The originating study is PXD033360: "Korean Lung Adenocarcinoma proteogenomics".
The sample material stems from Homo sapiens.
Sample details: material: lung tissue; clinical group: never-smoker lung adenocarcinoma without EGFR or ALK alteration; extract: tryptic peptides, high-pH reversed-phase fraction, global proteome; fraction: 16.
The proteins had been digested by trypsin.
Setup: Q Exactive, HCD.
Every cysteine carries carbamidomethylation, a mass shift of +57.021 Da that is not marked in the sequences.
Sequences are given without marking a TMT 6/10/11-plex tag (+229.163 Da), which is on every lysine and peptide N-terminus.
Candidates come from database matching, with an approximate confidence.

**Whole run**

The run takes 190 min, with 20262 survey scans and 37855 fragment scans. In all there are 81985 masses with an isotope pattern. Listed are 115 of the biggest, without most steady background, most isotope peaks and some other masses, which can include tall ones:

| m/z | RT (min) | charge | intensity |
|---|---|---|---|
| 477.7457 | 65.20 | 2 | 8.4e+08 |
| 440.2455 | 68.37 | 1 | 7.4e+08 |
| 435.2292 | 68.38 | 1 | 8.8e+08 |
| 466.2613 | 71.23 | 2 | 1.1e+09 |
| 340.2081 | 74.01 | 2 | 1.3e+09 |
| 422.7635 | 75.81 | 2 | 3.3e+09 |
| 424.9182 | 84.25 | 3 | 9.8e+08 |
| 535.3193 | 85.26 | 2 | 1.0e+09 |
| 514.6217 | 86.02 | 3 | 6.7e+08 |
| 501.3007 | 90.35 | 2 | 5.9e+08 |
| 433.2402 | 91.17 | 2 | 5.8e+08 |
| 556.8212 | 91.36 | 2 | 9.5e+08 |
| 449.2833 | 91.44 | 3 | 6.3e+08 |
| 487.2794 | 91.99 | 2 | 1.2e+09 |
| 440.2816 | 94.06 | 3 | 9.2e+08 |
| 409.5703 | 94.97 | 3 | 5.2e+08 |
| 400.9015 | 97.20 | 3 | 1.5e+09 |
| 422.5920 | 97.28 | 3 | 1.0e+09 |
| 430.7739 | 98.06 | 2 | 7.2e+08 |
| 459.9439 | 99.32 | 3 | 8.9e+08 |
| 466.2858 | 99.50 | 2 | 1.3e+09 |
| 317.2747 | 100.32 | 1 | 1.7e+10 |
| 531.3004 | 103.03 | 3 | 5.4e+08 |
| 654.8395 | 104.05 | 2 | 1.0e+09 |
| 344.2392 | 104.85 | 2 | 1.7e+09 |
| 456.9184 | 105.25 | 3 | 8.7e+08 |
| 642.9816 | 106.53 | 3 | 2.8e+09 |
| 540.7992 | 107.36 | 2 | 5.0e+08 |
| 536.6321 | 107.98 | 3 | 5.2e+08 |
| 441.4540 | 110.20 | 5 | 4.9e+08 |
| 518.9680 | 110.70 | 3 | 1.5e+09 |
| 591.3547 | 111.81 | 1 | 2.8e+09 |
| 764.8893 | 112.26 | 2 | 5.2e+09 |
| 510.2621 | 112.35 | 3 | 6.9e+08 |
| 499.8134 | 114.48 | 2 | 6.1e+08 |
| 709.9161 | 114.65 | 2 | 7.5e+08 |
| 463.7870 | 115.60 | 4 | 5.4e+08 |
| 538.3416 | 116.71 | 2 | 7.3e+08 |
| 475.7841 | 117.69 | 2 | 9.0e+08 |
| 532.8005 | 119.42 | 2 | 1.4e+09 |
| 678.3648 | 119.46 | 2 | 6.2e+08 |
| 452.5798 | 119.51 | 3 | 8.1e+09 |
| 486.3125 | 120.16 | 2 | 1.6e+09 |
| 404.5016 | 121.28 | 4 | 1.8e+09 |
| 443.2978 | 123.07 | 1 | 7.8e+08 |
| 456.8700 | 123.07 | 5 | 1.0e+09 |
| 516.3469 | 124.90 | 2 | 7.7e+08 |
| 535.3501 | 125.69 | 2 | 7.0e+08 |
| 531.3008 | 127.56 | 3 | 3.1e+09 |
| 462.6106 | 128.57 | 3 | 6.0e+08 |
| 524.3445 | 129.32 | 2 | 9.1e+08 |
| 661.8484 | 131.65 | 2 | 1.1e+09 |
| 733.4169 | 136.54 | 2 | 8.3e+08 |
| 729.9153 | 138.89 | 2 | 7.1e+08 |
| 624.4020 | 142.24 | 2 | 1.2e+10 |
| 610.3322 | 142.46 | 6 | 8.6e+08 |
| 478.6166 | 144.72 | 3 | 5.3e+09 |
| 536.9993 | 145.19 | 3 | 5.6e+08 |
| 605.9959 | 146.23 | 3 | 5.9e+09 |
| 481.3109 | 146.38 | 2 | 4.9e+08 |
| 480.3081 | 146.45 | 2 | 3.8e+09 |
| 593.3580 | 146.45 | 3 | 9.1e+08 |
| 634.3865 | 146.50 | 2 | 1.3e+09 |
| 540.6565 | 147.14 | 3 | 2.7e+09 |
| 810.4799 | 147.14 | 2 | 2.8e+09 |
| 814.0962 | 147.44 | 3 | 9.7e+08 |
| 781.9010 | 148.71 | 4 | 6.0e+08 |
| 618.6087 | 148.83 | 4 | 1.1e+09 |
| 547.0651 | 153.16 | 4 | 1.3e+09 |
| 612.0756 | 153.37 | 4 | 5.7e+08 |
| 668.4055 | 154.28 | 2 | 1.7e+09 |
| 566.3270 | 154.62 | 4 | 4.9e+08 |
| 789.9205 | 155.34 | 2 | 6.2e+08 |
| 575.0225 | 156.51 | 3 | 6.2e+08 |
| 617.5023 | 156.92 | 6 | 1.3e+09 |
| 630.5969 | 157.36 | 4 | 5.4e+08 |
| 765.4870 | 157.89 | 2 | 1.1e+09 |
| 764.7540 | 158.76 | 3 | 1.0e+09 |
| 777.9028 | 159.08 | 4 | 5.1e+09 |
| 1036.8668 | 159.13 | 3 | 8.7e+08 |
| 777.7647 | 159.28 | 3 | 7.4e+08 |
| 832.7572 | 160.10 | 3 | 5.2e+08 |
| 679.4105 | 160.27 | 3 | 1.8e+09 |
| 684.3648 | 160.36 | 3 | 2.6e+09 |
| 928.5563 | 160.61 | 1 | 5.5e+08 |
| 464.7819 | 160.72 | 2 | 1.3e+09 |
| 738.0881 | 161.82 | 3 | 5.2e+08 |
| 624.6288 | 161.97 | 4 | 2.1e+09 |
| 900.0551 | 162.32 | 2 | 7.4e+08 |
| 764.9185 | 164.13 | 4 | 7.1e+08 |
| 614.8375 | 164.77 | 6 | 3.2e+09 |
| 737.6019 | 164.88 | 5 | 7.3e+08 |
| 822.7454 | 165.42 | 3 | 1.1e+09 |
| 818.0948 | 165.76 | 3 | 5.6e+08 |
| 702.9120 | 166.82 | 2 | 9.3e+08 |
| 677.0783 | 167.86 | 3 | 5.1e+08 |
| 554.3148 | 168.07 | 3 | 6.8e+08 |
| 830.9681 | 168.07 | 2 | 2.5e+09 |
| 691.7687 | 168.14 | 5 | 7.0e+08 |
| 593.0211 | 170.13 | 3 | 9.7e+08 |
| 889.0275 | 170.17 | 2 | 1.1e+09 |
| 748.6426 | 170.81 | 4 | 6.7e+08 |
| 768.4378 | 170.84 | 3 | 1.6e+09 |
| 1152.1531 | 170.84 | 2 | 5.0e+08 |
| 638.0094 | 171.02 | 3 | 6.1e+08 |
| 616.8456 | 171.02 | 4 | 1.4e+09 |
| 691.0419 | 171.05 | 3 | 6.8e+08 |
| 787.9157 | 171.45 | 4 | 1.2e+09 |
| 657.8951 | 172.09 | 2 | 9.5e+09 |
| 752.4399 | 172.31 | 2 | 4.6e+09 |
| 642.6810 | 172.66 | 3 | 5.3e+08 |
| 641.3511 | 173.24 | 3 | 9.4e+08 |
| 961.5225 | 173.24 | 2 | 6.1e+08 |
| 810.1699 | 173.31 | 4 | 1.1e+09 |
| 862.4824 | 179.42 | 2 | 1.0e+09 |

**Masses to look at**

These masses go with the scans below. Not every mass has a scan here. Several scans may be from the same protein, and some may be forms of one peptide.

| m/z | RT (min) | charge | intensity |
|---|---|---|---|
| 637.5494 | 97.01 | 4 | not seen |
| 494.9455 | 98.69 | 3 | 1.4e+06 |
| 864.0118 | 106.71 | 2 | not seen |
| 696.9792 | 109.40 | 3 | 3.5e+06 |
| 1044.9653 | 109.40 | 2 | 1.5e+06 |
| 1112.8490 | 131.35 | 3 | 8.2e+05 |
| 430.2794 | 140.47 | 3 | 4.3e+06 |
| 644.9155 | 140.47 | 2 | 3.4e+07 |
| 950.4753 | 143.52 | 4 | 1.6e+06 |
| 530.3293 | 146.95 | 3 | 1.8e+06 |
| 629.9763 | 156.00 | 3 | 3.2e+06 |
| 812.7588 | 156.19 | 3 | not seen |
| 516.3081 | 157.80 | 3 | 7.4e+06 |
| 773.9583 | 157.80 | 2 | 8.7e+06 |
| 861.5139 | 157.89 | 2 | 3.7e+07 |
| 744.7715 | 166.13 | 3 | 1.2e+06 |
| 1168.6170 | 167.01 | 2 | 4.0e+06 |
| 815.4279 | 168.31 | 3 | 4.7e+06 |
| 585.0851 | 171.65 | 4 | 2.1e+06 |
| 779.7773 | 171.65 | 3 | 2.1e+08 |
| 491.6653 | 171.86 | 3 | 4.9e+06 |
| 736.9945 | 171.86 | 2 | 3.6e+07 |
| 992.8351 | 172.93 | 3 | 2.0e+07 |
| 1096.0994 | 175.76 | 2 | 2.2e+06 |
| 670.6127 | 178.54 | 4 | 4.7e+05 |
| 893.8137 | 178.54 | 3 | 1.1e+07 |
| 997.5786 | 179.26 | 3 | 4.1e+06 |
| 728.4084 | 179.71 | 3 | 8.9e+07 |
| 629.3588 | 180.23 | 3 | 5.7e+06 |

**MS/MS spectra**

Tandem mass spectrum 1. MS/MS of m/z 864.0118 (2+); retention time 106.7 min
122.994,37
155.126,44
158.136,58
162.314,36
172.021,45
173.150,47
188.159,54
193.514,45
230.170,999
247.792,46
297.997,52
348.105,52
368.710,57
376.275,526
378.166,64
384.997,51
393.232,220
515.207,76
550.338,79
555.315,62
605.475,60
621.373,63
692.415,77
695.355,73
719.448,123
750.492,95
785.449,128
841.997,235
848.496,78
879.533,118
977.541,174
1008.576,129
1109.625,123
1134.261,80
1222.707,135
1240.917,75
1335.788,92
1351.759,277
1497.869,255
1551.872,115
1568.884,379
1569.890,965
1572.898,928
Shortlist:
#1 YKEETIEK	near certain
Protein: Large ribosomal subunit protein uL24 (RPL26, P61254)
Peak annotations: whole tag at 230.17, y1 at 376.28, b1 at 393.23, b5(2+) at 555.32, y4 at 719.45, b2 at 750.49, y5 at 848.50, b3 at 879.53, y6 at 977.54, b4 at 1008.58, b5 at 1109.63, b6 at 1222.71, b7 at 1351.76

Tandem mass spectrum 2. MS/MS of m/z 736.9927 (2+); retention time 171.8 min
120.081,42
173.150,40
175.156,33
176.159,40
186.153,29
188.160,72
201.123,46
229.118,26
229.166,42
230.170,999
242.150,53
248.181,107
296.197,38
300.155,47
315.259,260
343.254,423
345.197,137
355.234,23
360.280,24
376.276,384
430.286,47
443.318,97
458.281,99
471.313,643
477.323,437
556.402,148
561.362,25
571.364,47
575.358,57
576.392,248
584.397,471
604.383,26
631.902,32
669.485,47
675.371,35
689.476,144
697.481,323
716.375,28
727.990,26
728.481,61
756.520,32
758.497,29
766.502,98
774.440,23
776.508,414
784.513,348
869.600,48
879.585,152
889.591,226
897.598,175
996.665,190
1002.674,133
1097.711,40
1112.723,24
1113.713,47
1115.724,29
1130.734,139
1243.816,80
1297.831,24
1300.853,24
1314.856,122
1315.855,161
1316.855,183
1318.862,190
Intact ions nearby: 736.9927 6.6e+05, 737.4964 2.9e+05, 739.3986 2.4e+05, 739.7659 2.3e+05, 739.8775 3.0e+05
Shortlist:
#1 LQLLSLVTK	near certain
Protein: Gasdermin-E (GSDME, O60443)
Peak annotations: int(LS) at 201.12, whole tag at 230.17, int(QL) at 242.15, a1 at 315.26, b1 at 343.25, int(QLL) at 355.23, y1 at 376.28, a2 at 443.32, b2 at 471.31, y2 at 477.32, a3 at 556.40, y3 at 576.39, b3 at 584.40, a4 at 669.49, y4 at 689.48, b4 at 697.48, prec-H2O(2+) at 727.99, prec-NH3(2+) at 728.48, a5 at 756.52, y5-H2O at 758.50, b5-H2O at 766.50, y5 at 776.51, b5 at 784.51, a6 at 869.60, b6-H2O at 879.59, y6 at 889.59, b6 at 897.60, b7 at 996.67, y7 at 1002.67, b8 at 1097.71, y8-H2O at 1112.72, y8-NH3 at 1113.71, y8 at 1130.73

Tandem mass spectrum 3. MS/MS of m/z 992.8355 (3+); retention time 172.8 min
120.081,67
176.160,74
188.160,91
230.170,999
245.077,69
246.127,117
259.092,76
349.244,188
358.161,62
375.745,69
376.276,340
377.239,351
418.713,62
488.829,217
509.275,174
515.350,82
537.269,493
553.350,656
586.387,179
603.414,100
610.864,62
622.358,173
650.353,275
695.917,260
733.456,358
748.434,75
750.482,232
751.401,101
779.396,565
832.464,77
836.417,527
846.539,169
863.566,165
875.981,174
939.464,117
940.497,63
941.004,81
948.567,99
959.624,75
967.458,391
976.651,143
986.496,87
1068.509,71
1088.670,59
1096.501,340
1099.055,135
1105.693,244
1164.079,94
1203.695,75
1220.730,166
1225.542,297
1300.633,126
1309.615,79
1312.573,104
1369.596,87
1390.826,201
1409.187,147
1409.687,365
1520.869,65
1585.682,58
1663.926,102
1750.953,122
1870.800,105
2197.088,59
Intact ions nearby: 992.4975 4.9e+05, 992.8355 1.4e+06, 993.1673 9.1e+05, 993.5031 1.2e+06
Shortlist:
#1 FCLEGMEESGSEGLDELIFARK isolated at M+1	near certain
Protein: Cytosolic non-specific dipeptidase (CNDP2, Q96KP4)
Peak annotations: immonium F at 120.08, whole tag at 230.17, int(DE) at 245.08, int(EE) at 259.09, a1 at 349.24, int(LDE) at 358.16, y4(2+) at 375.75, y1 at 376.28, b1 at 377.24, y6(2+) at 488.83, a2 at 509.28, y2-NH3 at 515.35, b2 at 537.27, y7(2+) at 553.35, y3-NH3 at 586.39, y3 at 603.41, y8(2+) at 610.86, a3 at 622.36, b3 at 650.35, y10(2+) at 695.92, y4-NH3 at 733.46, y4 at 750.48, a4 at 751.40, b4 at 779.40, y13(2+) at 832.46, b5 at 836.42, y5-NH3 at 846.54, y5 at 863.57, y14(2+) at 875.98, a6 at 939.46, y15(2+) at 940.50, y15(2+) isotope at 941.00, y6-NH3 at 959.62, b6 at 967.46, y6 at 976.65, prec-H2O(3+) at 986.50, a7 at 1068.51, y7-NH3 at 1088.67, b7 at 1096.50, y18(2+) at 1099.06, y7 at 1105.69, y8-NH3 at 1203.70, y8 at 1220.73, b8 at 1225.54, b9 at 1312.57, b10 at 1369.60, y10 at 1390.83, b12 at 1585.68, y13 at 1663.93, y14 at 1750.95, b15 at 1870.80, y18 at 2197.09

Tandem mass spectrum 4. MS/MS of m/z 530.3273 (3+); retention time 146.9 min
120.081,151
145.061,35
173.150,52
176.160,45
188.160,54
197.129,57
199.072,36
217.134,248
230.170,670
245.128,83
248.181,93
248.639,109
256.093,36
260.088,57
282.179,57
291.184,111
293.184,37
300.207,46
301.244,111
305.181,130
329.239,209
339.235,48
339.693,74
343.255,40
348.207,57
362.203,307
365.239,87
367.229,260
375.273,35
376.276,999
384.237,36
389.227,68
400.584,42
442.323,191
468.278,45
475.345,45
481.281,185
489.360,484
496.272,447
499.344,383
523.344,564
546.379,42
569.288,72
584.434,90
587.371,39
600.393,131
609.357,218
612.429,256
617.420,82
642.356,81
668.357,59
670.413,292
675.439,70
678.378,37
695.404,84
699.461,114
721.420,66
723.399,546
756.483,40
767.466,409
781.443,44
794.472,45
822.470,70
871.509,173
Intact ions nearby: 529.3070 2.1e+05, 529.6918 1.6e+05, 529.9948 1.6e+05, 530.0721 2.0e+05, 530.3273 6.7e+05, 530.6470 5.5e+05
Shortlist:
#1 VIGLSGDTQLK	near certain
Protein: Interferon-induced helicase C domain-containing protein 1 (IFIH1, Q9BYX4)
Peak annotations: whole tag at 230.17, int(SGD) at 260.09, a1 at 301.24, b1 at 329.24, y1 at 376.28, b2 at 442.32, y2 at 489.36, b3 at 499.34, a4 at 584.43, y3-NH3 at 600.39, b4 at 612.43, y3 at 617.42, b5 at 699.46, b6 at 756.48, b7 at 871.51

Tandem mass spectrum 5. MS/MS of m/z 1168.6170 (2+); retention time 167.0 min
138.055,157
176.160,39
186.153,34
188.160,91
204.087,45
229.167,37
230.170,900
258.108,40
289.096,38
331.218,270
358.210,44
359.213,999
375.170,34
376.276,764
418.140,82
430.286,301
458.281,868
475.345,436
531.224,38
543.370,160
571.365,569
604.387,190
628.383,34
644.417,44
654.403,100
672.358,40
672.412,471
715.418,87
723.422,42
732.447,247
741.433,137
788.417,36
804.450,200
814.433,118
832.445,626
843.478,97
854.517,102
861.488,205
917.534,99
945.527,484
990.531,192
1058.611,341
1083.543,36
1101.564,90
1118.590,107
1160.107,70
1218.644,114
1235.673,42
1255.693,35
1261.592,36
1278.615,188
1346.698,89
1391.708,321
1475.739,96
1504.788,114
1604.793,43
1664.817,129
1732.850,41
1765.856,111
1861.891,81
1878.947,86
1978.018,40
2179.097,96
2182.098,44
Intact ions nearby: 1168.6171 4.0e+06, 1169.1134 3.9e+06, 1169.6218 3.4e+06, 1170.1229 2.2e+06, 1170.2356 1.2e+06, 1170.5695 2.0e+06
Shortlist:
#1 EVLTCILCQEEQEVK	near certain
Protein: E3 ubiquitin-protein ligase UBR1 (UBR1, Q8IWV7)
Peak annotations: whole tag at 230.17, int(QE) at 258.11, int(CQ) at 289.10, a1 at 331.22, b1 at 359.21, int(LTC) at 375.17, y1 at 376.28, int(CQE) at 418.14, a2 at 430.29, b2 at 458.28, y2 at 475.35, int(LCQE) at 531.22, a3 at 543.37, b3 at 571.37, y3 at 604.39, a4 at 644.42, b4-H2O at 654.40, b4 at 672.41, y4-NH3 at 715.42, y4 at 732.45, a5 at 804.45, b5-H2O at 814.43, b5 at 832.45, y5-H2O at 843.48, y5 at 861.49, a6 at 917.53, b6 at 945.53, y6 at 990.53, b7 at 1058.61, y7-NH3 at 1101.56, y7 at 1118.59, prec-NH3(2+) at 1160.11, b8 at 1218.64, y8-NH3 at 1261.59, y8 at 1278.62, b9 at 1346.70, y9 at 1391.71, b10 at 1475.74, y10 at 1504.79, b11 at 1604.79, y11 at 1664.82, b12 at 1732.85, y12 at 1765.86, b13 at 1861.89, y13 at 1878.95, y14 at 1978.02

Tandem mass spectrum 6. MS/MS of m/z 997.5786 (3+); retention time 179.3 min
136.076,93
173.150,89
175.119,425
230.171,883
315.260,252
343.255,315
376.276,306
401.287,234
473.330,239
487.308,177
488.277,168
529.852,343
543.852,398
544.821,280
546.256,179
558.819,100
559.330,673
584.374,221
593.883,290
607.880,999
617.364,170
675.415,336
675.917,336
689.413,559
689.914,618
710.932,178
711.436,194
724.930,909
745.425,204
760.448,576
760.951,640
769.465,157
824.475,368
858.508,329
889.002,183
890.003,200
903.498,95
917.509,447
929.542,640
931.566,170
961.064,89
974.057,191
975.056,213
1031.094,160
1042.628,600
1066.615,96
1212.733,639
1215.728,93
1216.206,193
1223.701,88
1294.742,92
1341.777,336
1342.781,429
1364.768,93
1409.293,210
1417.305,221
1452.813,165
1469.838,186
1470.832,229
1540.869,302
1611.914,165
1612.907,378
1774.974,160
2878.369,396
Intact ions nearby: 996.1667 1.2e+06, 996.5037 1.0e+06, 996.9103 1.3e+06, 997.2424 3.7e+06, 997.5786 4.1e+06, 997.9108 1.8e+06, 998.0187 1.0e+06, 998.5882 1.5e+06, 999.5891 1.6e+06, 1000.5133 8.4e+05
Shortlist:
#1 ITDKGLQYAAQEGLLALQSELLR isolated at M+2	near certain
Protein: Lipopolysaccharide-binding protein (LBP, P18428)
Peak annotations: immonium Y at 136.08, y1 at 175.12, whole tag at 230.17, a1 at 315.26, b1 at 343.26, y3 at 401.29, b5(2+) at 487.31, b6(2+) at 543.85, b3 at 559.33, b7(2+) at 607.88, y5 at 617.36, b8(2+) at 689.41, b8(2+) isotope at 689.91, b9(2+) at 724.93, y6 at 745.43, b10(2+) at 760.45, b10(2+) isotope at 760.95, b11(2+) at 824.48, y7 at 858.51, b12(2+) at 889.00, b13(2+) at 917.51, y8 at 929.54, b14(2+) at 974.06, y9 at 1042.63, y11 at 1212.73, y12 at 1341.78, y12 isotope at 1342.78, y13-NH3 at 1452.81, y13 at 1469.84, y13 isotope at 1470.83, y14 at 1540.87, y15 at 1611.91, y15 isotope at 1612.91, y16 at 1774.97

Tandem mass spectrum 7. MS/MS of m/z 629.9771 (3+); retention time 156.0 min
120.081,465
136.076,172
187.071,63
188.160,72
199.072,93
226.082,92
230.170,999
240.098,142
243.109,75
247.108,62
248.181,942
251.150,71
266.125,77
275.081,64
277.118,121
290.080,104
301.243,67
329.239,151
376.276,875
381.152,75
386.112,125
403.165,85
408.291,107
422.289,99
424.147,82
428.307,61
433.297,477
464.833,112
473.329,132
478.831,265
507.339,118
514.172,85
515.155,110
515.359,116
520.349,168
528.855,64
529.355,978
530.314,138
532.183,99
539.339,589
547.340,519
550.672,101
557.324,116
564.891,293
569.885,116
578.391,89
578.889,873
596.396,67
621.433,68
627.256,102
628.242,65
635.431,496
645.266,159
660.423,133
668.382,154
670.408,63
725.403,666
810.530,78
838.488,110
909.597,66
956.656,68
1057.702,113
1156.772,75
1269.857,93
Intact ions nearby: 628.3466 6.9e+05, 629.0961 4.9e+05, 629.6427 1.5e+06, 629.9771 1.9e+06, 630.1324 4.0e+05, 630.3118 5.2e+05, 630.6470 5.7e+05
Shortlist: no confident match

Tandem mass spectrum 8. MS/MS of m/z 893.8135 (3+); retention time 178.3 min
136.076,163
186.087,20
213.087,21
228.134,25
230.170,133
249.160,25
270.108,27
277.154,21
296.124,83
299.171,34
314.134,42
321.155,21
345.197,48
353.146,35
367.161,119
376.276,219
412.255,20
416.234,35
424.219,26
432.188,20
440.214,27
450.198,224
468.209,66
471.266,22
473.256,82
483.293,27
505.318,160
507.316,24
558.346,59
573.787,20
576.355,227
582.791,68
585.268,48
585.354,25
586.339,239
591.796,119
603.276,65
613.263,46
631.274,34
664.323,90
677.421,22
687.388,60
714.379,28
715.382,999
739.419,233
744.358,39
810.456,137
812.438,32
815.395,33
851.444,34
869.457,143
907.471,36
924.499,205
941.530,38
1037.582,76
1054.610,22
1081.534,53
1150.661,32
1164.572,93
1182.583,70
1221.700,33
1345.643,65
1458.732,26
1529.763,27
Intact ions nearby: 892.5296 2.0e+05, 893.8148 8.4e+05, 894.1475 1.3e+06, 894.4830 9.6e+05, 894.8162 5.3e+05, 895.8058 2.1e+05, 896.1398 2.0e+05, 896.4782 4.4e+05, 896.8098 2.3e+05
Shortlist:
#1 DAGIEPGPDTYLALLNAYAEK	near certain
Protein: Leucine-rich PPR motif-containing protein, mitochondrial (LRPPRC, P42704)
Peak annotations: immonium Y at 136.08, int(NA) at 186.09, int(PD) at 213.09, int(LN) at 228.13, whole tag at 230.17, int(YL-CO) at 249.16, int(GPD) at 270.11, int(YL) at 277.15, int(PDT-H2O) at 296.12, int(LNA) at 299.17, int(PDT) at 314.13, b1 at 345.20, int(PGPD) at 367.16, y1 at 376.28, int(ALLN) at 412.26, b2 at 416.23, int(PGPDT) at 468.21, b3 at 473.26, y2 at 505.32, y3-H2O at 558.35, y3 at 576.36, b4 at 586.34, int(PGPDTY) at 631.27, a5 at 687.39, b5 at 715.38, y4 at 739.42, y5 at 810.46, b6 at 812.44, b7-H2O at 851.44, b7 at 869.46, y6-NH3 at 907.47, y6 at 924.50, y7 at 1037.58, b9 at 1081.53, y8 at 1150.66, b10-H2O at 1164.57, b10 at 1182.58, y9 at 1221.70, b11 at 1345.64, b12 at 1458.73, b13 at 1529.76

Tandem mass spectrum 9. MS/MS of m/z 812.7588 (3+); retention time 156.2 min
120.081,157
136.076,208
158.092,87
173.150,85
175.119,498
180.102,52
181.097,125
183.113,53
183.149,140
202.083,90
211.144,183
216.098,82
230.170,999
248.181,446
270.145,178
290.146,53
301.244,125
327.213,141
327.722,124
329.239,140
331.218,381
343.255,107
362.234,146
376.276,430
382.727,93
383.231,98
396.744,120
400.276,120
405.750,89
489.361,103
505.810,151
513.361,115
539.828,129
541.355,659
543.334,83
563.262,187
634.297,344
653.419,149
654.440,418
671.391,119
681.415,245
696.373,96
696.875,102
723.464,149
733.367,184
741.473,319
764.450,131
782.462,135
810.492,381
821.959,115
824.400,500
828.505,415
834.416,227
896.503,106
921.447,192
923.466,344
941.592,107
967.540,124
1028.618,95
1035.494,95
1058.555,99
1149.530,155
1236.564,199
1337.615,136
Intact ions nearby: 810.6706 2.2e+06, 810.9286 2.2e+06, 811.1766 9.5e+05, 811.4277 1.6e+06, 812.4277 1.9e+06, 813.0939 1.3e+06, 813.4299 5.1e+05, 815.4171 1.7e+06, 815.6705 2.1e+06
Shortlist:
#1 TPLLSSLSATSNNSTVACIDR	near certain
Protein: Epidermal growth factor receptor (EGFR, P00533)
Peak annotations: y1-NH3 at 158.09, y1 at 175.12, int(PL-CO) at 183.15, int(SN) at 202.08, int(PL) at 211.14, whole tag at 230.17, y2 at 290.15, b1 at 331.22, a2 at 400.28, a3 at 513.36, b3 at 541.36, y4 at 563.26, y5 at 634.30, b4 at 654.44, b5-H2O at 723.46, y6 at 733.37, b5 at 741.47, b6-H2O at 810.49, b6 at 828.51, y7 at 834.42, y8 at 921.45, b7 at 941.59, b8 at 1028.62, y9 at 1035.49, y10 at 1149.53, y11 at 1236.56, y12 at 1337.62

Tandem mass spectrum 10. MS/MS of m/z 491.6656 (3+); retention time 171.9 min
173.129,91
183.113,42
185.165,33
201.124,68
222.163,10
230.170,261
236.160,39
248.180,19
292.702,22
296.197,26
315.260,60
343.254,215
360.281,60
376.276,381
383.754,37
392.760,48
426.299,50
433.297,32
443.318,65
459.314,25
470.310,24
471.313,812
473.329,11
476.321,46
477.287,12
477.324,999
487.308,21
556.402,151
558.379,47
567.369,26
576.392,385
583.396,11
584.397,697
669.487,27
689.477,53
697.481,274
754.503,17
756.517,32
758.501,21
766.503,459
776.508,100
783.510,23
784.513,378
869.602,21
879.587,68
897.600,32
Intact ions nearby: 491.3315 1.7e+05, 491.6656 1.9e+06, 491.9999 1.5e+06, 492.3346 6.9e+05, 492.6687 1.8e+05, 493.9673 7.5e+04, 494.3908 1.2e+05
The same neutral mass as scan 2, in a different charge state and at about the same time. Recurring here: that scan's b4, b5, b6, y1, y2, y3, y4 and y5.
Shortlist:
#1 LQLLSLVTK	near certain
Protein: Gasdermin-E (GSDME, O60443)
Peak annotations: int(LS-CO) at 173.13, int(LS-H2O) at 183.11, int(LS) at 201.12, whole tag at 230.17, a1 at 315.26, b1 at 343.25, y1 at 376.28, a2 at 443.32, y2-H2O at 459.31, b2 at 471.31, y2 at 477.32, a3 at 556.40, y3-H2O at 558.38, b3-NH3 at 567.37, y3 at 576.39, b3 at 584.40, a4 at 669.49, y4 at 689.48, b4 at 697.48, a5 at 756.52, y5-H2O at 758.50, b5-H2O at 766.50, y5 at 776.51, b5 at 784.51, a6 at 869.60, b6-H2O at 879.59, b6 at 897.60

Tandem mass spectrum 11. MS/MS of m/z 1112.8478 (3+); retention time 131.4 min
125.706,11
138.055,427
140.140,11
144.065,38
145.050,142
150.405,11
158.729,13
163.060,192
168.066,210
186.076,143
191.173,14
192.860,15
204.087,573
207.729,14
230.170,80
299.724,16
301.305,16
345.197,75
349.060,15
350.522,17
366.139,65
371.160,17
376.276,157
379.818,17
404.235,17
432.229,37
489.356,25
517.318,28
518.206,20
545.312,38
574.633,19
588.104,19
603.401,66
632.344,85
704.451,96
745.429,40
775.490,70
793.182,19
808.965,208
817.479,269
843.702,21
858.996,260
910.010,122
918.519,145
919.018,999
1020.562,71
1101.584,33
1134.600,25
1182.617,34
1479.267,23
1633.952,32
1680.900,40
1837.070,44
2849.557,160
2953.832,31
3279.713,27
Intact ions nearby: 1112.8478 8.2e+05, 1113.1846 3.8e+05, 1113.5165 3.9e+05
Shortlist:
#1 DSLSIN[Glycan:HexNAc2Hex8]ATNIK	very likely
Protein: Epidermal growth factor receptor (EGFR, P00533)
Peak annotations: HexNAc fragment at 138.06, HexNAc fragment at 144.07, HexNAc-2H2O at 168.07, HexNAc-H2O at 186.08, HexNAc at 204.09, whole tag at 230.17, b1 at 345.20, HexHexNAc at 366.14, y1 at 376.28, a2 at 404.24, b2 at 432.23, y2 at 489.36, a3 at 517.32, b3 at 545.31, y3 at 603.40, b4 at 632.34, y4 at 704.45, b5 at 745.43, y5 at 775.49, Y0(2+) at 817.48, Y1(2+) at 919.02, Y2(2+) at 1020.56, Y3(2+) at 1101.58, Y4(2+) at 1182.62, Y0 at 1633.95

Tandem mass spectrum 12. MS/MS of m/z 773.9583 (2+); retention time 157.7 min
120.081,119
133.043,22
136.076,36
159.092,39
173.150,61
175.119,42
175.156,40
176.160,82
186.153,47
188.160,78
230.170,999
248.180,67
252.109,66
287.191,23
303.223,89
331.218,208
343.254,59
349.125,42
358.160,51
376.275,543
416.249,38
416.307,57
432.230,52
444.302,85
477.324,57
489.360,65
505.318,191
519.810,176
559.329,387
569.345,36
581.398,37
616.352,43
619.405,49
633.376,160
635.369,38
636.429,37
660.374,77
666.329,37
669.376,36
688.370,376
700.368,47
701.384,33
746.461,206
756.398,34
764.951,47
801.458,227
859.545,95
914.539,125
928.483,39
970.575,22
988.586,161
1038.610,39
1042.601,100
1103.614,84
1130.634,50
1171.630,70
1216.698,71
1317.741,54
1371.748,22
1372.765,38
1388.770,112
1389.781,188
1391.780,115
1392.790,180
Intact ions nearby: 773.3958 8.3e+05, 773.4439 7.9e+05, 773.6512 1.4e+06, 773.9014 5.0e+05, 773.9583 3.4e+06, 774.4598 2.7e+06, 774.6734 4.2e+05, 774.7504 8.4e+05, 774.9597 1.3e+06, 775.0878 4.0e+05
Shortlist:
#1 TLDEILQEK	near certain
Protein: Cyclin-dependent kinase 11A (CDK11A, Q9UQ88) (or a close relative)
Peak annotations: whole tag at 230.17, a1 at 303.22, b1 at 331.22, int(LDE) at 358.16, y1 at 376.28, a2 at 416.31, b2 at 444.30, y2 at 505.32, b3 at 559.33, y3-NH3 at 616.35, y3 at 633.38, a4 at 660.37, b4 at 688.37, y4 at 746.46, prec-H2O(2+) at 764.95, b5 at 801.46, y5 at 859.55, b6 at 914.54, y6-H2O at 970.58, y6 at 988.59, b7 at 1042.60, y7 at 1103.61, b8 at 1171.63, y8 at 1216.70

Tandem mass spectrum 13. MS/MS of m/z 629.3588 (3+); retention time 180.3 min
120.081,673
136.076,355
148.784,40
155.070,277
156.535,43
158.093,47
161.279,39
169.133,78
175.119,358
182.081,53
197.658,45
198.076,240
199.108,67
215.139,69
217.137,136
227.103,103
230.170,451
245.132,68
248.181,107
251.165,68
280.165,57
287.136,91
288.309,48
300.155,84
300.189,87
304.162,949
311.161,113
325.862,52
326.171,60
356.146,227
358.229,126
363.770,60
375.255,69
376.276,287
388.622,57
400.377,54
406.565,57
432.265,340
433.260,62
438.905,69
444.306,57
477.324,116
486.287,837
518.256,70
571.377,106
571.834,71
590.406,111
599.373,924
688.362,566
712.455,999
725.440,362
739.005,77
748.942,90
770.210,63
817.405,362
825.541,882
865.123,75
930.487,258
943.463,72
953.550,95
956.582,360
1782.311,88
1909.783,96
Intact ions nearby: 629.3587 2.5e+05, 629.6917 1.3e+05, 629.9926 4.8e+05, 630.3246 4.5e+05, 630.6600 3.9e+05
Shortlist:
#1 QQLLLMLEGLVDER	near certain
Protein: Myomegalin (PDE4DIP, Q5VU43)
Peak annotations: y1-NH3 at 158.09, y1 at 175.12, int(LM-CO) at 217.14, whole tag at 230.17, int(LM) at 245.13, y2-NH3 at 287.14, int(LEG) at 300.16, y2 at 304.16, b1 at 358.23, b2 at 486.29, y4 at 518.26, a3 at 571.38, b3 at 599.37, y6 at 688.36, b4 at 712.46, y7 at 817.41, b5 at 825.54, y8 at 930.49, b6 at 956.58

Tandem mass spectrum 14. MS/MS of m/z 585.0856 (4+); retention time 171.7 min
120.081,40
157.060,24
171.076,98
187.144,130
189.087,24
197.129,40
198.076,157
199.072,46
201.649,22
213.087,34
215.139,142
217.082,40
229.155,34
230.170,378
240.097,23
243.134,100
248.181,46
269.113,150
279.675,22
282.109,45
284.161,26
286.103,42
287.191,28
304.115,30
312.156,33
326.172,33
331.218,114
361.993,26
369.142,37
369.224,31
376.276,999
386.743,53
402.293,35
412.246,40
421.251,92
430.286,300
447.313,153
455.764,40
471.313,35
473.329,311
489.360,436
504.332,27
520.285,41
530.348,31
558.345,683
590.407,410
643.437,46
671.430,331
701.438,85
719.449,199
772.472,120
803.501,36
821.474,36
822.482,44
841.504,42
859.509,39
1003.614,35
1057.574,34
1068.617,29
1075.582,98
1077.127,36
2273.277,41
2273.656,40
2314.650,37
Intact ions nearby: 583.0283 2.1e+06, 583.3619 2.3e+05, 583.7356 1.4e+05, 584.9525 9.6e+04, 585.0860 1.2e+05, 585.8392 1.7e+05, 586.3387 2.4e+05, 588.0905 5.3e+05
Shortlist:
#1 TVQLTSSELESTLETLK	near certain
Protein: Leucine-rich PPR motif-containing protein, mitochondrial (LRPPRC, P42704)
Peak annotations: int(TS-H2O) at 171.08, int(LT-CO) at 187.14, int(TS) at 189.09, int(LT-H2O) at 197.13, int(SE-H2O) at 199.07, int(LT) at 215.14, int(SE) at 217.08, whole tag at 230.17, int(EL) at 243.13, int(SSE-H2O) at 286.10, y3-NH3(2+) at 287.19, int(SSE) at 304.12, b1 at 331.22, y1 at 376.28, a2 at 402.29, b2 at 430.29, y2 at 489.36, a3 at 530.35, b3 at 558.35, y3 at 590.41, a4 at 643.44, b4 at 671.43, y4-H2O at 701.44, y4 at 719.45, b5 at 772.47, b6-H2O at 841.50, b6 at 859.51, b8-H2O at 1057.57, b8 at 1075.58

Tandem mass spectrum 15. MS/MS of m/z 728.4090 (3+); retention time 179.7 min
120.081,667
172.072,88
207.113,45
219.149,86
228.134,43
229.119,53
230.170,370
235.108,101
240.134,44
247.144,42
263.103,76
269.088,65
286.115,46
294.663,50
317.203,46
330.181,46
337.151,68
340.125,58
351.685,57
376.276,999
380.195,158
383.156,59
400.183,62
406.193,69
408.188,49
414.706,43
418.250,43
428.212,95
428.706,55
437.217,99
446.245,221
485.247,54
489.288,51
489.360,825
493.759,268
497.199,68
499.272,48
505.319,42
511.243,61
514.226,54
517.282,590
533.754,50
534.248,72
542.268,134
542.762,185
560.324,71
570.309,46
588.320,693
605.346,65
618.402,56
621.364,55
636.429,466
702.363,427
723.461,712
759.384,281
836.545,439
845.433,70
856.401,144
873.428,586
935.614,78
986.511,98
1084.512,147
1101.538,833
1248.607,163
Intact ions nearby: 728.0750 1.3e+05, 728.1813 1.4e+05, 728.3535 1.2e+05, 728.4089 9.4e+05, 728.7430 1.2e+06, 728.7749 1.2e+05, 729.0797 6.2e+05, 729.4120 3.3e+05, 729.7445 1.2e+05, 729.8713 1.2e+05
Shortlist:
#1 SEAANGNLDFVLSFLK	near certain
Protein: Leucine-rich PPR motif-containing protein, mitochondrial (LRPPRC, P42704)
Peak annotations: immonium F at 120.08, int(NG) at 172.07, int(SF-CO) at 207.11, int(FV-CO) at 219.15, int(NL) at 228.13, int(LD) at 229.12, whole tag at 230.17, int(SF) at 235.11, int(FV) at 247.14, int(DF) at 263.10, int(NGN) at 286.12, b1 at 317.20, y1 at 376.28, int(GNLD) at 400.18, a2 at 418.25, b2 at 446.25, a3 at 489.29, y2 at 489.36, b3-H2O at 499.27, b3 at 517.28, a4 at 560.32, b4-H2O at 570.31, b4 at 588.32, y3 at 636.43, b5 at 702.36, y4 at 723.46, b6 at 759.38, y5 at 836.55, a7 at 845.43, b7-NH3 at 856.40, b7 at 873.43, y6 at 935.61, b8 at 986.51, b9-NH3 at 1084.51, b9 at 1101.54, b10 at 1248.61

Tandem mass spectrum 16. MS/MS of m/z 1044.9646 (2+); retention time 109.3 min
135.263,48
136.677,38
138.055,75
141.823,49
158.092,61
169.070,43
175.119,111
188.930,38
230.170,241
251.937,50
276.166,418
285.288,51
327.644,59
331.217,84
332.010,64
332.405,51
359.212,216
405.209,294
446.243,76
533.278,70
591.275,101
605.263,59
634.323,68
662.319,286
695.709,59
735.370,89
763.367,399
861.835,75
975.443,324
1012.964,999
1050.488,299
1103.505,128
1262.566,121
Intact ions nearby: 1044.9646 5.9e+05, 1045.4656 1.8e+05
Shortlist:
#1 ESSETPDQFM[Oxidation]TADETR	near certain
Protein: CD44 antigen (CD44, P16070)
Peak annotations: y1-NH3 at 158.09, y1 at 175.12, whole tag at 230.17, y2 at 276.17, a1 at 331.22, b1 at 359.21, y3 at 405.21, b2 at 446.24, b3 at 533.28, y5 at 591.28, a4 at 634.32, b4 at 662.32, a5 at 735.37, b5 at 763.37, b7 at 975.44, prec-CH4SO(2+) at 1012.96, y9-CH4SO at 1050.49, b8 at 1103.51, y11-CH4SO at 1262.57

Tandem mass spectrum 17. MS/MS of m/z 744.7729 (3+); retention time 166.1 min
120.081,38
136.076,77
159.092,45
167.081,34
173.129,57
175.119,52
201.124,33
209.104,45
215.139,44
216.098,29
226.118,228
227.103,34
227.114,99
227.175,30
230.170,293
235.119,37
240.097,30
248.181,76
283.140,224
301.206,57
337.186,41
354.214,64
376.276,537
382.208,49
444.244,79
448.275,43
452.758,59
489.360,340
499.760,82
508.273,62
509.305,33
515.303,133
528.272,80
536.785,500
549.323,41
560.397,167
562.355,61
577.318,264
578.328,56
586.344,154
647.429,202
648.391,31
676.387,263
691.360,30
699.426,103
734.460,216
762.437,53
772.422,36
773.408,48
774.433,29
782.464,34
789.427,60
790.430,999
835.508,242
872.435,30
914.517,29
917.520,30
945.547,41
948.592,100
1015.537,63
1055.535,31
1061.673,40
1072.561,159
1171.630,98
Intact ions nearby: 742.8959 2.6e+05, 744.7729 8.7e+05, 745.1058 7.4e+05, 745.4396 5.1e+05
Shortlist:
#1 AFEVNPQGVLLTSSAIK	near certain
Protein: Protocadherin Fat 1 (FAT1, Q14517)
Peak annotations: immonium F at 120.08, int(LT) at 215.14, int(PQ) at 226.12, int(LL) at 227.18, whole tag at 230.17, int(PQG) at 283.14, b1 at 301.21, y1 at 376.28, int(PQGV) at 382.21, b2 at 448.28, y2 at 489.36, a3 at 549.32, y3 at 560.40, b3 at 577.32, y4 at 647.43, a4 at 648.39, b4 at 676.39, y5 at 734.46, a5 at 762.44, b5-H2O at 772.42, b5-NH3 at 773.41, b5 at 790.43, y6 at 835.51, y7 at 948.59, b7 at 1015.54, b8-NH3 at 1055.54, y8 at 1061.67, b8 at 1072.56, b9 at 1171.63

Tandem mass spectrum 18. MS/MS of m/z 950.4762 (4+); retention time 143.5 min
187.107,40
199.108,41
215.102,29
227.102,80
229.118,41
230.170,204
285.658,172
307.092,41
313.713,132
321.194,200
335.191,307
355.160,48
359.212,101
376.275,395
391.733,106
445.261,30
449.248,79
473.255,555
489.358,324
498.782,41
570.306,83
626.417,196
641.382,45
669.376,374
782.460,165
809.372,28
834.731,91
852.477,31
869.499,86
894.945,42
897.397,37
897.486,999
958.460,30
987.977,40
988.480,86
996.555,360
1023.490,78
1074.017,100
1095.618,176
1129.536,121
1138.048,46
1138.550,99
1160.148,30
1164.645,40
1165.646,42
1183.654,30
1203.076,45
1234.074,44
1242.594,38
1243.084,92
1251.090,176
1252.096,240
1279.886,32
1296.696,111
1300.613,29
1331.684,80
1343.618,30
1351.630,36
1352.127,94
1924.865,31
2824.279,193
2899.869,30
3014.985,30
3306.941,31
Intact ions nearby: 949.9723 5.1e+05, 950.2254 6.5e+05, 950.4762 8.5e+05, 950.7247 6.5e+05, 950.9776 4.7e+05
Shortlist:
#1 ENPVLDVVSNPEQTAGEERGDGNSGFNEHLK isolated at M+2	near certain
Protein: TP53-binding protein 1 (TP53BP1, Q12888)
Peak annotations: int(VS) at 187.11, int(PE-CO) at 199.11, int(DV) at 215.10, int(PE) at 227.10, int(LD) at 229.12, whole tag at 230.17, y3(2+) at 313.71, int(PEQ) at 355.16, b1 at 359.21, y1 at 376.28, a2 at 445.26, b2 at 473.26, y2 at 489.36, b3 at 570.31, y3 at 626.42, a4 at 641.38, b4 at 669.38, b5 at 782.46, y5-NH3 at 852.48, y5 at 869.50, y14(2+) at 894.95, b6 at 897.49, y16(2+) at 987.98, y16(2+) isotope at 988.48, b7 at 996.56, y17(2+) at 1023.49, y18(2+) at 1074.02, b8 at 1095.62, y19-NH3(2+) at 1129.54, y19(2+) at 1138.05, y19(2+) isotope at 1138.55, b9-H2O at 1164.65, b9-H2O isotope at 1165.65, y21(2+) at 1251.09, b10 at 1296.70, y10 at 1331.68, y23(2+) at 1351.63, y23(2+) isotope at 1352.13

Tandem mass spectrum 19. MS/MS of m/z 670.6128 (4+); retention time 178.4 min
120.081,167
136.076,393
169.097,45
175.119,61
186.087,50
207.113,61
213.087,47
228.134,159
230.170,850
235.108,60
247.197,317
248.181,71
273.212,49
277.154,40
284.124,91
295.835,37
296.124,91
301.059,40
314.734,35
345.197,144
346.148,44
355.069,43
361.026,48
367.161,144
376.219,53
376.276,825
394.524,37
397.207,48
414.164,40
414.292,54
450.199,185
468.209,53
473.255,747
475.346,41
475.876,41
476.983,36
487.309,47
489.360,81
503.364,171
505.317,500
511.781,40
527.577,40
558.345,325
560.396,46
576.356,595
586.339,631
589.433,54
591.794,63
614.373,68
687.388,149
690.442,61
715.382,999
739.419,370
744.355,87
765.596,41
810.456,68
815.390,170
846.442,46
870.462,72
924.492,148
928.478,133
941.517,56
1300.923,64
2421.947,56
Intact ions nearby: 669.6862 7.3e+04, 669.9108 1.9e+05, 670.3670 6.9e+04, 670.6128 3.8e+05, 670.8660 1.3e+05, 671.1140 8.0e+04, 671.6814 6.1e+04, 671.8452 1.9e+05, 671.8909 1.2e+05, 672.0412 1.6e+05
Same neutral mass as scan 8, at another charge and at about the same time. Shared peaks include that scan's b4, b5, y1, y2, y3, y4, y5 and y6.
Shortlist:
#1 DAGIEPGPDTYLALLNAYAEK	near certain
Protein: Leucine-rich PPR motif-containing protein, mitochondrial (LRPPRC, P42704)
Peak annotations: immonium Y at 136.08, int(NA) at 186.09, int(AY-CO) at 207.11, int(PD) at 213.09, int(LN) at 228.13, whole tag at 230.17, int(AY) at 235.11, int(YL) at 277.15, int(EPG) at 284.12, b1 at 345.20, int(PGPD) at 367.16, y1 at 376.28, int(GIEP) at 397.21, int(PGPDT) at 468.21, b3 at 473.26, y2-H2O at 487.31, y2 at 505.32, y3-H2O at 558.35, y3 at 576.36, b4 at 586.34, a5 at 687.39, b5 at 715.38, y4 at 739.42, y5 at 810.46, y6 at 924.49

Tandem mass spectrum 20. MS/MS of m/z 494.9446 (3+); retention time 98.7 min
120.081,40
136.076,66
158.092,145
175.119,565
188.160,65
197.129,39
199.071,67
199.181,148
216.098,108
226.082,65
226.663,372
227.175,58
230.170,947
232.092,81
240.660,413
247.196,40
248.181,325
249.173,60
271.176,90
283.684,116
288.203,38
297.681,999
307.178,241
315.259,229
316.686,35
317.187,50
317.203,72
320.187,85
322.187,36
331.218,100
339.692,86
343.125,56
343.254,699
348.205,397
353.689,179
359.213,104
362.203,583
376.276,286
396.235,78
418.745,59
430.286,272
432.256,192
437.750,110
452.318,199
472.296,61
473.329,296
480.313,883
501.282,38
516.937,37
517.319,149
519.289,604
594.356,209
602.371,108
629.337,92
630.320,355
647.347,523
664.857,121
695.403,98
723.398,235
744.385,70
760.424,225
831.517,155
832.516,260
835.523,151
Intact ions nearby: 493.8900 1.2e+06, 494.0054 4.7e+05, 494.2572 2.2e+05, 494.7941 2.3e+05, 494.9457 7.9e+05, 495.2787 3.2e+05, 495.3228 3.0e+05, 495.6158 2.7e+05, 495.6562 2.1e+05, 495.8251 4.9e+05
Shortlist:
#1 LHNELQSGSLR	near certain
Protein: RRP12-like protein (RRP12, Q5JTH9)
Peak annotations: y1-NH3 at 158.09, y1 at 175.12, int(QS) at 216.10, whole tag at 230.17, int(SGS) at 232.09, b2(2+) at 240.66, y2-NH3 at 271.18, y2 at 288.20, b3(2+) at 297.68, a1 at 315.26, b1 at 343.25, b4-NH3(2+) at 353.69, b4(2+) at 362.20, b5(2+) at 418.75, y4 at 432.26, a2 at 452.32, b2 at 480.31, y5-H2O at 501.28, y5 at 519.29, b3 at 594.36, y6-H2O at 629.34, y6-NH3 at 630.32, y6 at 647.35, a4 at 695.40, b4 at 723.40, y7 at 760.42

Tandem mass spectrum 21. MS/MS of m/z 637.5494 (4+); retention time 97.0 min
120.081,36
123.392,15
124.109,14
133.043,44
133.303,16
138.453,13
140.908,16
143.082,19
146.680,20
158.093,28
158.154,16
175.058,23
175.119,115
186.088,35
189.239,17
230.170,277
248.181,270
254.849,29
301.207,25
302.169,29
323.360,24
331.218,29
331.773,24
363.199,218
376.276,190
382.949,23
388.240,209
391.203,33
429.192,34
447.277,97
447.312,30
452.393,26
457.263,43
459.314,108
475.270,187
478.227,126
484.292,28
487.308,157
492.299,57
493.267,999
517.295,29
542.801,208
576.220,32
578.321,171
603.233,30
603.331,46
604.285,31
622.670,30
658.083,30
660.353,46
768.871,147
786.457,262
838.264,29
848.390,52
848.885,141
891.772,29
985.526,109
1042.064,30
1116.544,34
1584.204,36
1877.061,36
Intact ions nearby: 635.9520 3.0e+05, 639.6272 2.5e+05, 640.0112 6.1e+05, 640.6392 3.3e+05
Shortlist:
#1 TGSQGQCTQVRVEFM[Oxidation]DDTSR	very likely
Protein: Small ribosomal subunit protein eS28 (RPS28, P62857)
Peak annotations: immonium F at 120.08, immonium C(cam) at 133.04, y1-NH3 at 158.09, y1 at 175.12, whole tag at 230.17, b1 at 331.22, y3 at 363.20, b2 at 388.24, a3 at 447.28, b3-H2O at 457.26, b3 at 475.27, y4 at 478.23, int(VRVE) at 484.29, b4 at 603.33, b5 at 660.35

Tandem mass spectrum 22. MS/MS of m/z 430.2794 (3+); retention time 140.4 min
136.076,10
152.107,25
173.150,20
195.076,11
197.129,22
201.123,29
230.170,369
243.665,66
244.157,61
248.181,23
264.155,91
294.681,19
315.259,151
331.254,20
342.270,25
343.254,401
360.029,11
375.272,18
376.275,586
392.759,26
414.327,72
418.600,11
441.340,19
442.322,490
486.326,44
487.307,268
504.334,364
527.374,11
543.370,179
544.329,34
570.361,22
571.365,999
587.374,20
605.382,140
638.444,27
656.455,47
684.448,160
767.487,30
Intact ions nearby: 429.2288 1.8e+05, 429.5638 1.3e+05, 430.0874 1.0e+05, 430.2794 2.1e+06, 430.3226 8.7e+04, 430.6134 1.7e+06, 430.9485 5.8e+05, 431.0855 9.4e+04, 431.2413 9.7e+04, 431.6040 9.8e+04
Shortlist:
#1 LVELTQK	near certain
Protein: Leucine-rich PPR motif-containing protein, mitochondrial (LRPPRC, P42704) (or a close relative)
Peak annotations: whole tag at 230.17, y2-NH3(2+) at 244.16, y3-NH3(2+) at 294.68, a1 at 315.26, b1 at 343.25, y1 at 376.28, a2 at 414.33, b2 at 442.32, y2-H2O at 486.33, y2-NH3 at 487.31, y2 at 504.33, a3 at 543.37, b3 at 571.37, y3-H2O at 587.37, y3 at 605.38, a4 at 656.46, b4 at 684.45, b5-H2O at 767.49

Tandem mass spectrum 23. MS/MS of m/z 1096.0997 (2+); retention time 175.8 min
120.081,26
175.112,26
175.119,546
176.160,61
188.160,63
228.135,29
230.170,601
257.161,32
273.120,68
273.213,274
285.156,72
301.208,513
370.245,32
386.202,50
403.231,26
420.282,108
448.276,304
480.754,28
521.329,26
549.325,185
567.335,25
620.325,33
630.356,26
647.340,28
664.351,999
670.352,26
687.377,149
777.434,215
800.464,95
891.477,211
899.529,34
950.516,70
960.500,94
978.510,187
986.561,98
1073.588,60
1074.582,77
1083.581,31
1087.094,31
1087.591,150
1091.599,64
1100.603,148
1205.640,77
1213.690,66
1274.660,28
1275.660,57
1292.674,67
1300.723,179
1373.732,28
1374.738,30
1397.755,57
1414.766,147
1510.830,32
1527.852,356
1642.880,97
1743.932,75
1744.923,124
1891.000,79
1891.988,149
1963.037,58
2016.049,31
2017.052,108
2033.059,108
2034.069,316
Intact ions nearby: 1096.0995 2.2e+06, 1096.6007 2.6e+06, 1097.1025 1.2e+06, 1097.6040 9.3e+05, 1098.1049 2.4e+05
Shortlist:
#1 AFTDLNSINSVLGGGILDR	near certain
Protein: Prominin-1 (PROM1, O43490)
Peak annotations: immonium F at 120.08, y1 at 175.12, int(LN) at 228.14, whole tag at 230.17, y2-NH3 at 273.12, a1 at 273.21, int(LGGG) at 285.16, b1 at 301.21, y3-NH3 at 386.20, y3 at 403.23, a2 at 420.28, b2 at 448.28, a3 at 521.33, b3 at 549.33, y6 at 630.36, b4 at 664.35, y7-NH3 at 670.35, y7 at 687.38, b5 at 777.43, y8 at 800.46, b6 at 891.48, y9 at 899.53, a7 at 950.52, b7-H2O at 960.50, b7 at 978.51, y10 at 986.56, b8-H2O at 1073.59, b8-H2O isotope at 1074.58, y11-NH3 at 1083.58, prec-H2O(2+) at 1087.09, prec-NH3(2+) at 1087.59, b8 at 1091.60, y11 at 1100.60, b9 at 1205.64, y12 at 1213.69, b10-H2O at 1274.66, b10 at 1292.67, y13 at 1300.72, b11-H2O at 1373.73, b11-H2O isotope at 1374.74, y14-NH3 at 1397.76, y14 at 1414.77, y15-NH3 at 1510.83, y15 at 1527.85, y16 at 1642.88, y17 at 1743.93, y17 isotope at 1744.92, y18 at 1891.00, y18 isotope at 1891.99

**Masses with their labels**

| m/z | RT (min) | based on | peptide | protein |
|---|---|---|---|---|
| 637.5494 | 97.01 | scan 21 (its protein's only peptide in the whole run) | TGSQGQCTQVRVEFM[Oxidation]DDTSR | RPS28 (rests on one peptide) |
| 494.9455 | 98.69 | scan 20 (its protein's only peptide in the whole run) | LHNELQSGSLR | RRP12 (rests on one peptide) |
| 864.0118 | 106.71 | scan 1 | YKEETIEK | RPL26 |
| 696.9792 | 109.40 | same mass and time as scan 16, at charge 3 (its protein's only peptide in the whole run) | ESSETPDQFM[Oxidation]TADETR | CD44 (rests on one peptide) |
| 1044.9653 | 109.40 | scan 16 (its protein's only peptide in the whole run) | ESSETPDQFM[Oxidation]TADETR | CD44 (rests on one peptide) |
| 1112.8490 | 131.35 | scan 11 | DSLSIN[Glycan:HexNAc2Hex8]ATNIK | EGFR |
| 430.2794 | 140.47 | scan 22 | LVELTQK | LRPPRC (or a close relative) |
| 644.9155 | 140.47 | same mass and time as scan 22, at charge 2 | LVELTQK | LRPPRC (or a close relative) |
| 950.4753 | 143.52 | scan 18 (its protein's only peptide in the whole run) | ENPVLDVVSNPEQTAGEERGDGNSGFNEHLK isolated at M+2 | TP53BP1 (rests on one peptide) |
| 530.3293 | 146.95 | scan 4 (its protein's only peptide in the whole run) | VIGLSGDTQLK | IFIH1 (rests on one peptide) |
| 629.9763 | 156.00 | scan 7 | unlabelled | - |
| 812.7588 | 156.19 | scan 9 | TPLLSSLSATSNNSTVACIDR | EGFR |
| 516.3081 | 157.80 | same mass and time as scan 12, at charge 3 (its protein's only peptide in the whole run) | TLDEILQEK | CDK11A (or a close relative) (rests on one peptide) |
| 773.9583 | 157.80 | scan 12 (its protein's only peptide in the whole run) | TLDEILQEK | CDK11A (or a close relative) (rests on one peptide) |
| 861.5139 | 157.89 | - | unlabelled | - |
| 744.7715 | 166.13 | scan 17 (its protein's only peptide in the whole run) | AFEVNPQGVLLTSSAIK | FAT1 (rests on one peptide) |
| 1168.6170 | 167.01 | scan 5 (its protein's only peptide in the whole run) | EVLTCILCQEEQEVK | UBR1 (rests on one peptide) |
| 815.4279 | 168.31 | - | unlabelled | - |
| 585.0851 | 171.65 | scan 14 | TVQLTSSELESTLETLK | LRPPRC |
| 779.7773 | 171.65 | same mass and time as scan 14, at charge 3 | TVQLTSSELESTLETLK | LRPPRC |
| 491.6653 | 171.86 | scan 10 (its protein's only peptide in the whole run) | LQLLSLVTK | GSDME (rests on one peptide) |
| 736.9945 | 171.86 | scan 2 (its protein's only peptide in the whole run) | LQLLSLVTK | GSDME (rests on one peptide) |
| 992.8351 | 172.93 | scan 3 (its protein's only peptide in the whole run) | FCLEGMEESGSEGLDELIFARK isolated at M+1 | CNDP2 (rests on one peptide) |
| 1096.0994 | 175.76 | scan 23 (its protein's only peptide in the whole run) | AFTDLNSINSVLGGGILDR | PROM1 (rests on one peptide) |
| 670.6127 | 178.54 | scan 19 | DAGIEPGPDTYLALLNAYAEK | LRPPRC |
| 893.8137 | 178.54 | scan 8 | DAGIEPGPDTYLALLNAYAEK | LRPPRC |
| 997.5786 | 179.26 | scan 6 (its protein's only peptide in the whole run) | ITDKGLQYAAQEGLLALQSELLR isolated at M+2 | LBP (rests on one peptide) |
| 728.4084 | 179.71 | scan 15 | SEAANGNLDFVLSFLK | LRPPRC |
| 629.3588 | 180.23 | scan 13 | QQLLLMLEGLVDER | PDE4DIP |

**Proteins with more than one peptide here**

- Scans 8, 14, 15, 19 and 22: 4 peptides of Leucine-rich PPR motif-containing protein, mitochondrial (LRPPRC, P42704). These scans cover residues 260-280, 514-529, 656-672 and 942-948 of its 1394 residues. 1 of the peptides could also come from a close relative.
- Scans 9 and 11: 2 peptides of Epidermal growth factor receptor (EGFR, P00533). These scans cover residues 347-357 and 1032-1052 of its 1210 residues.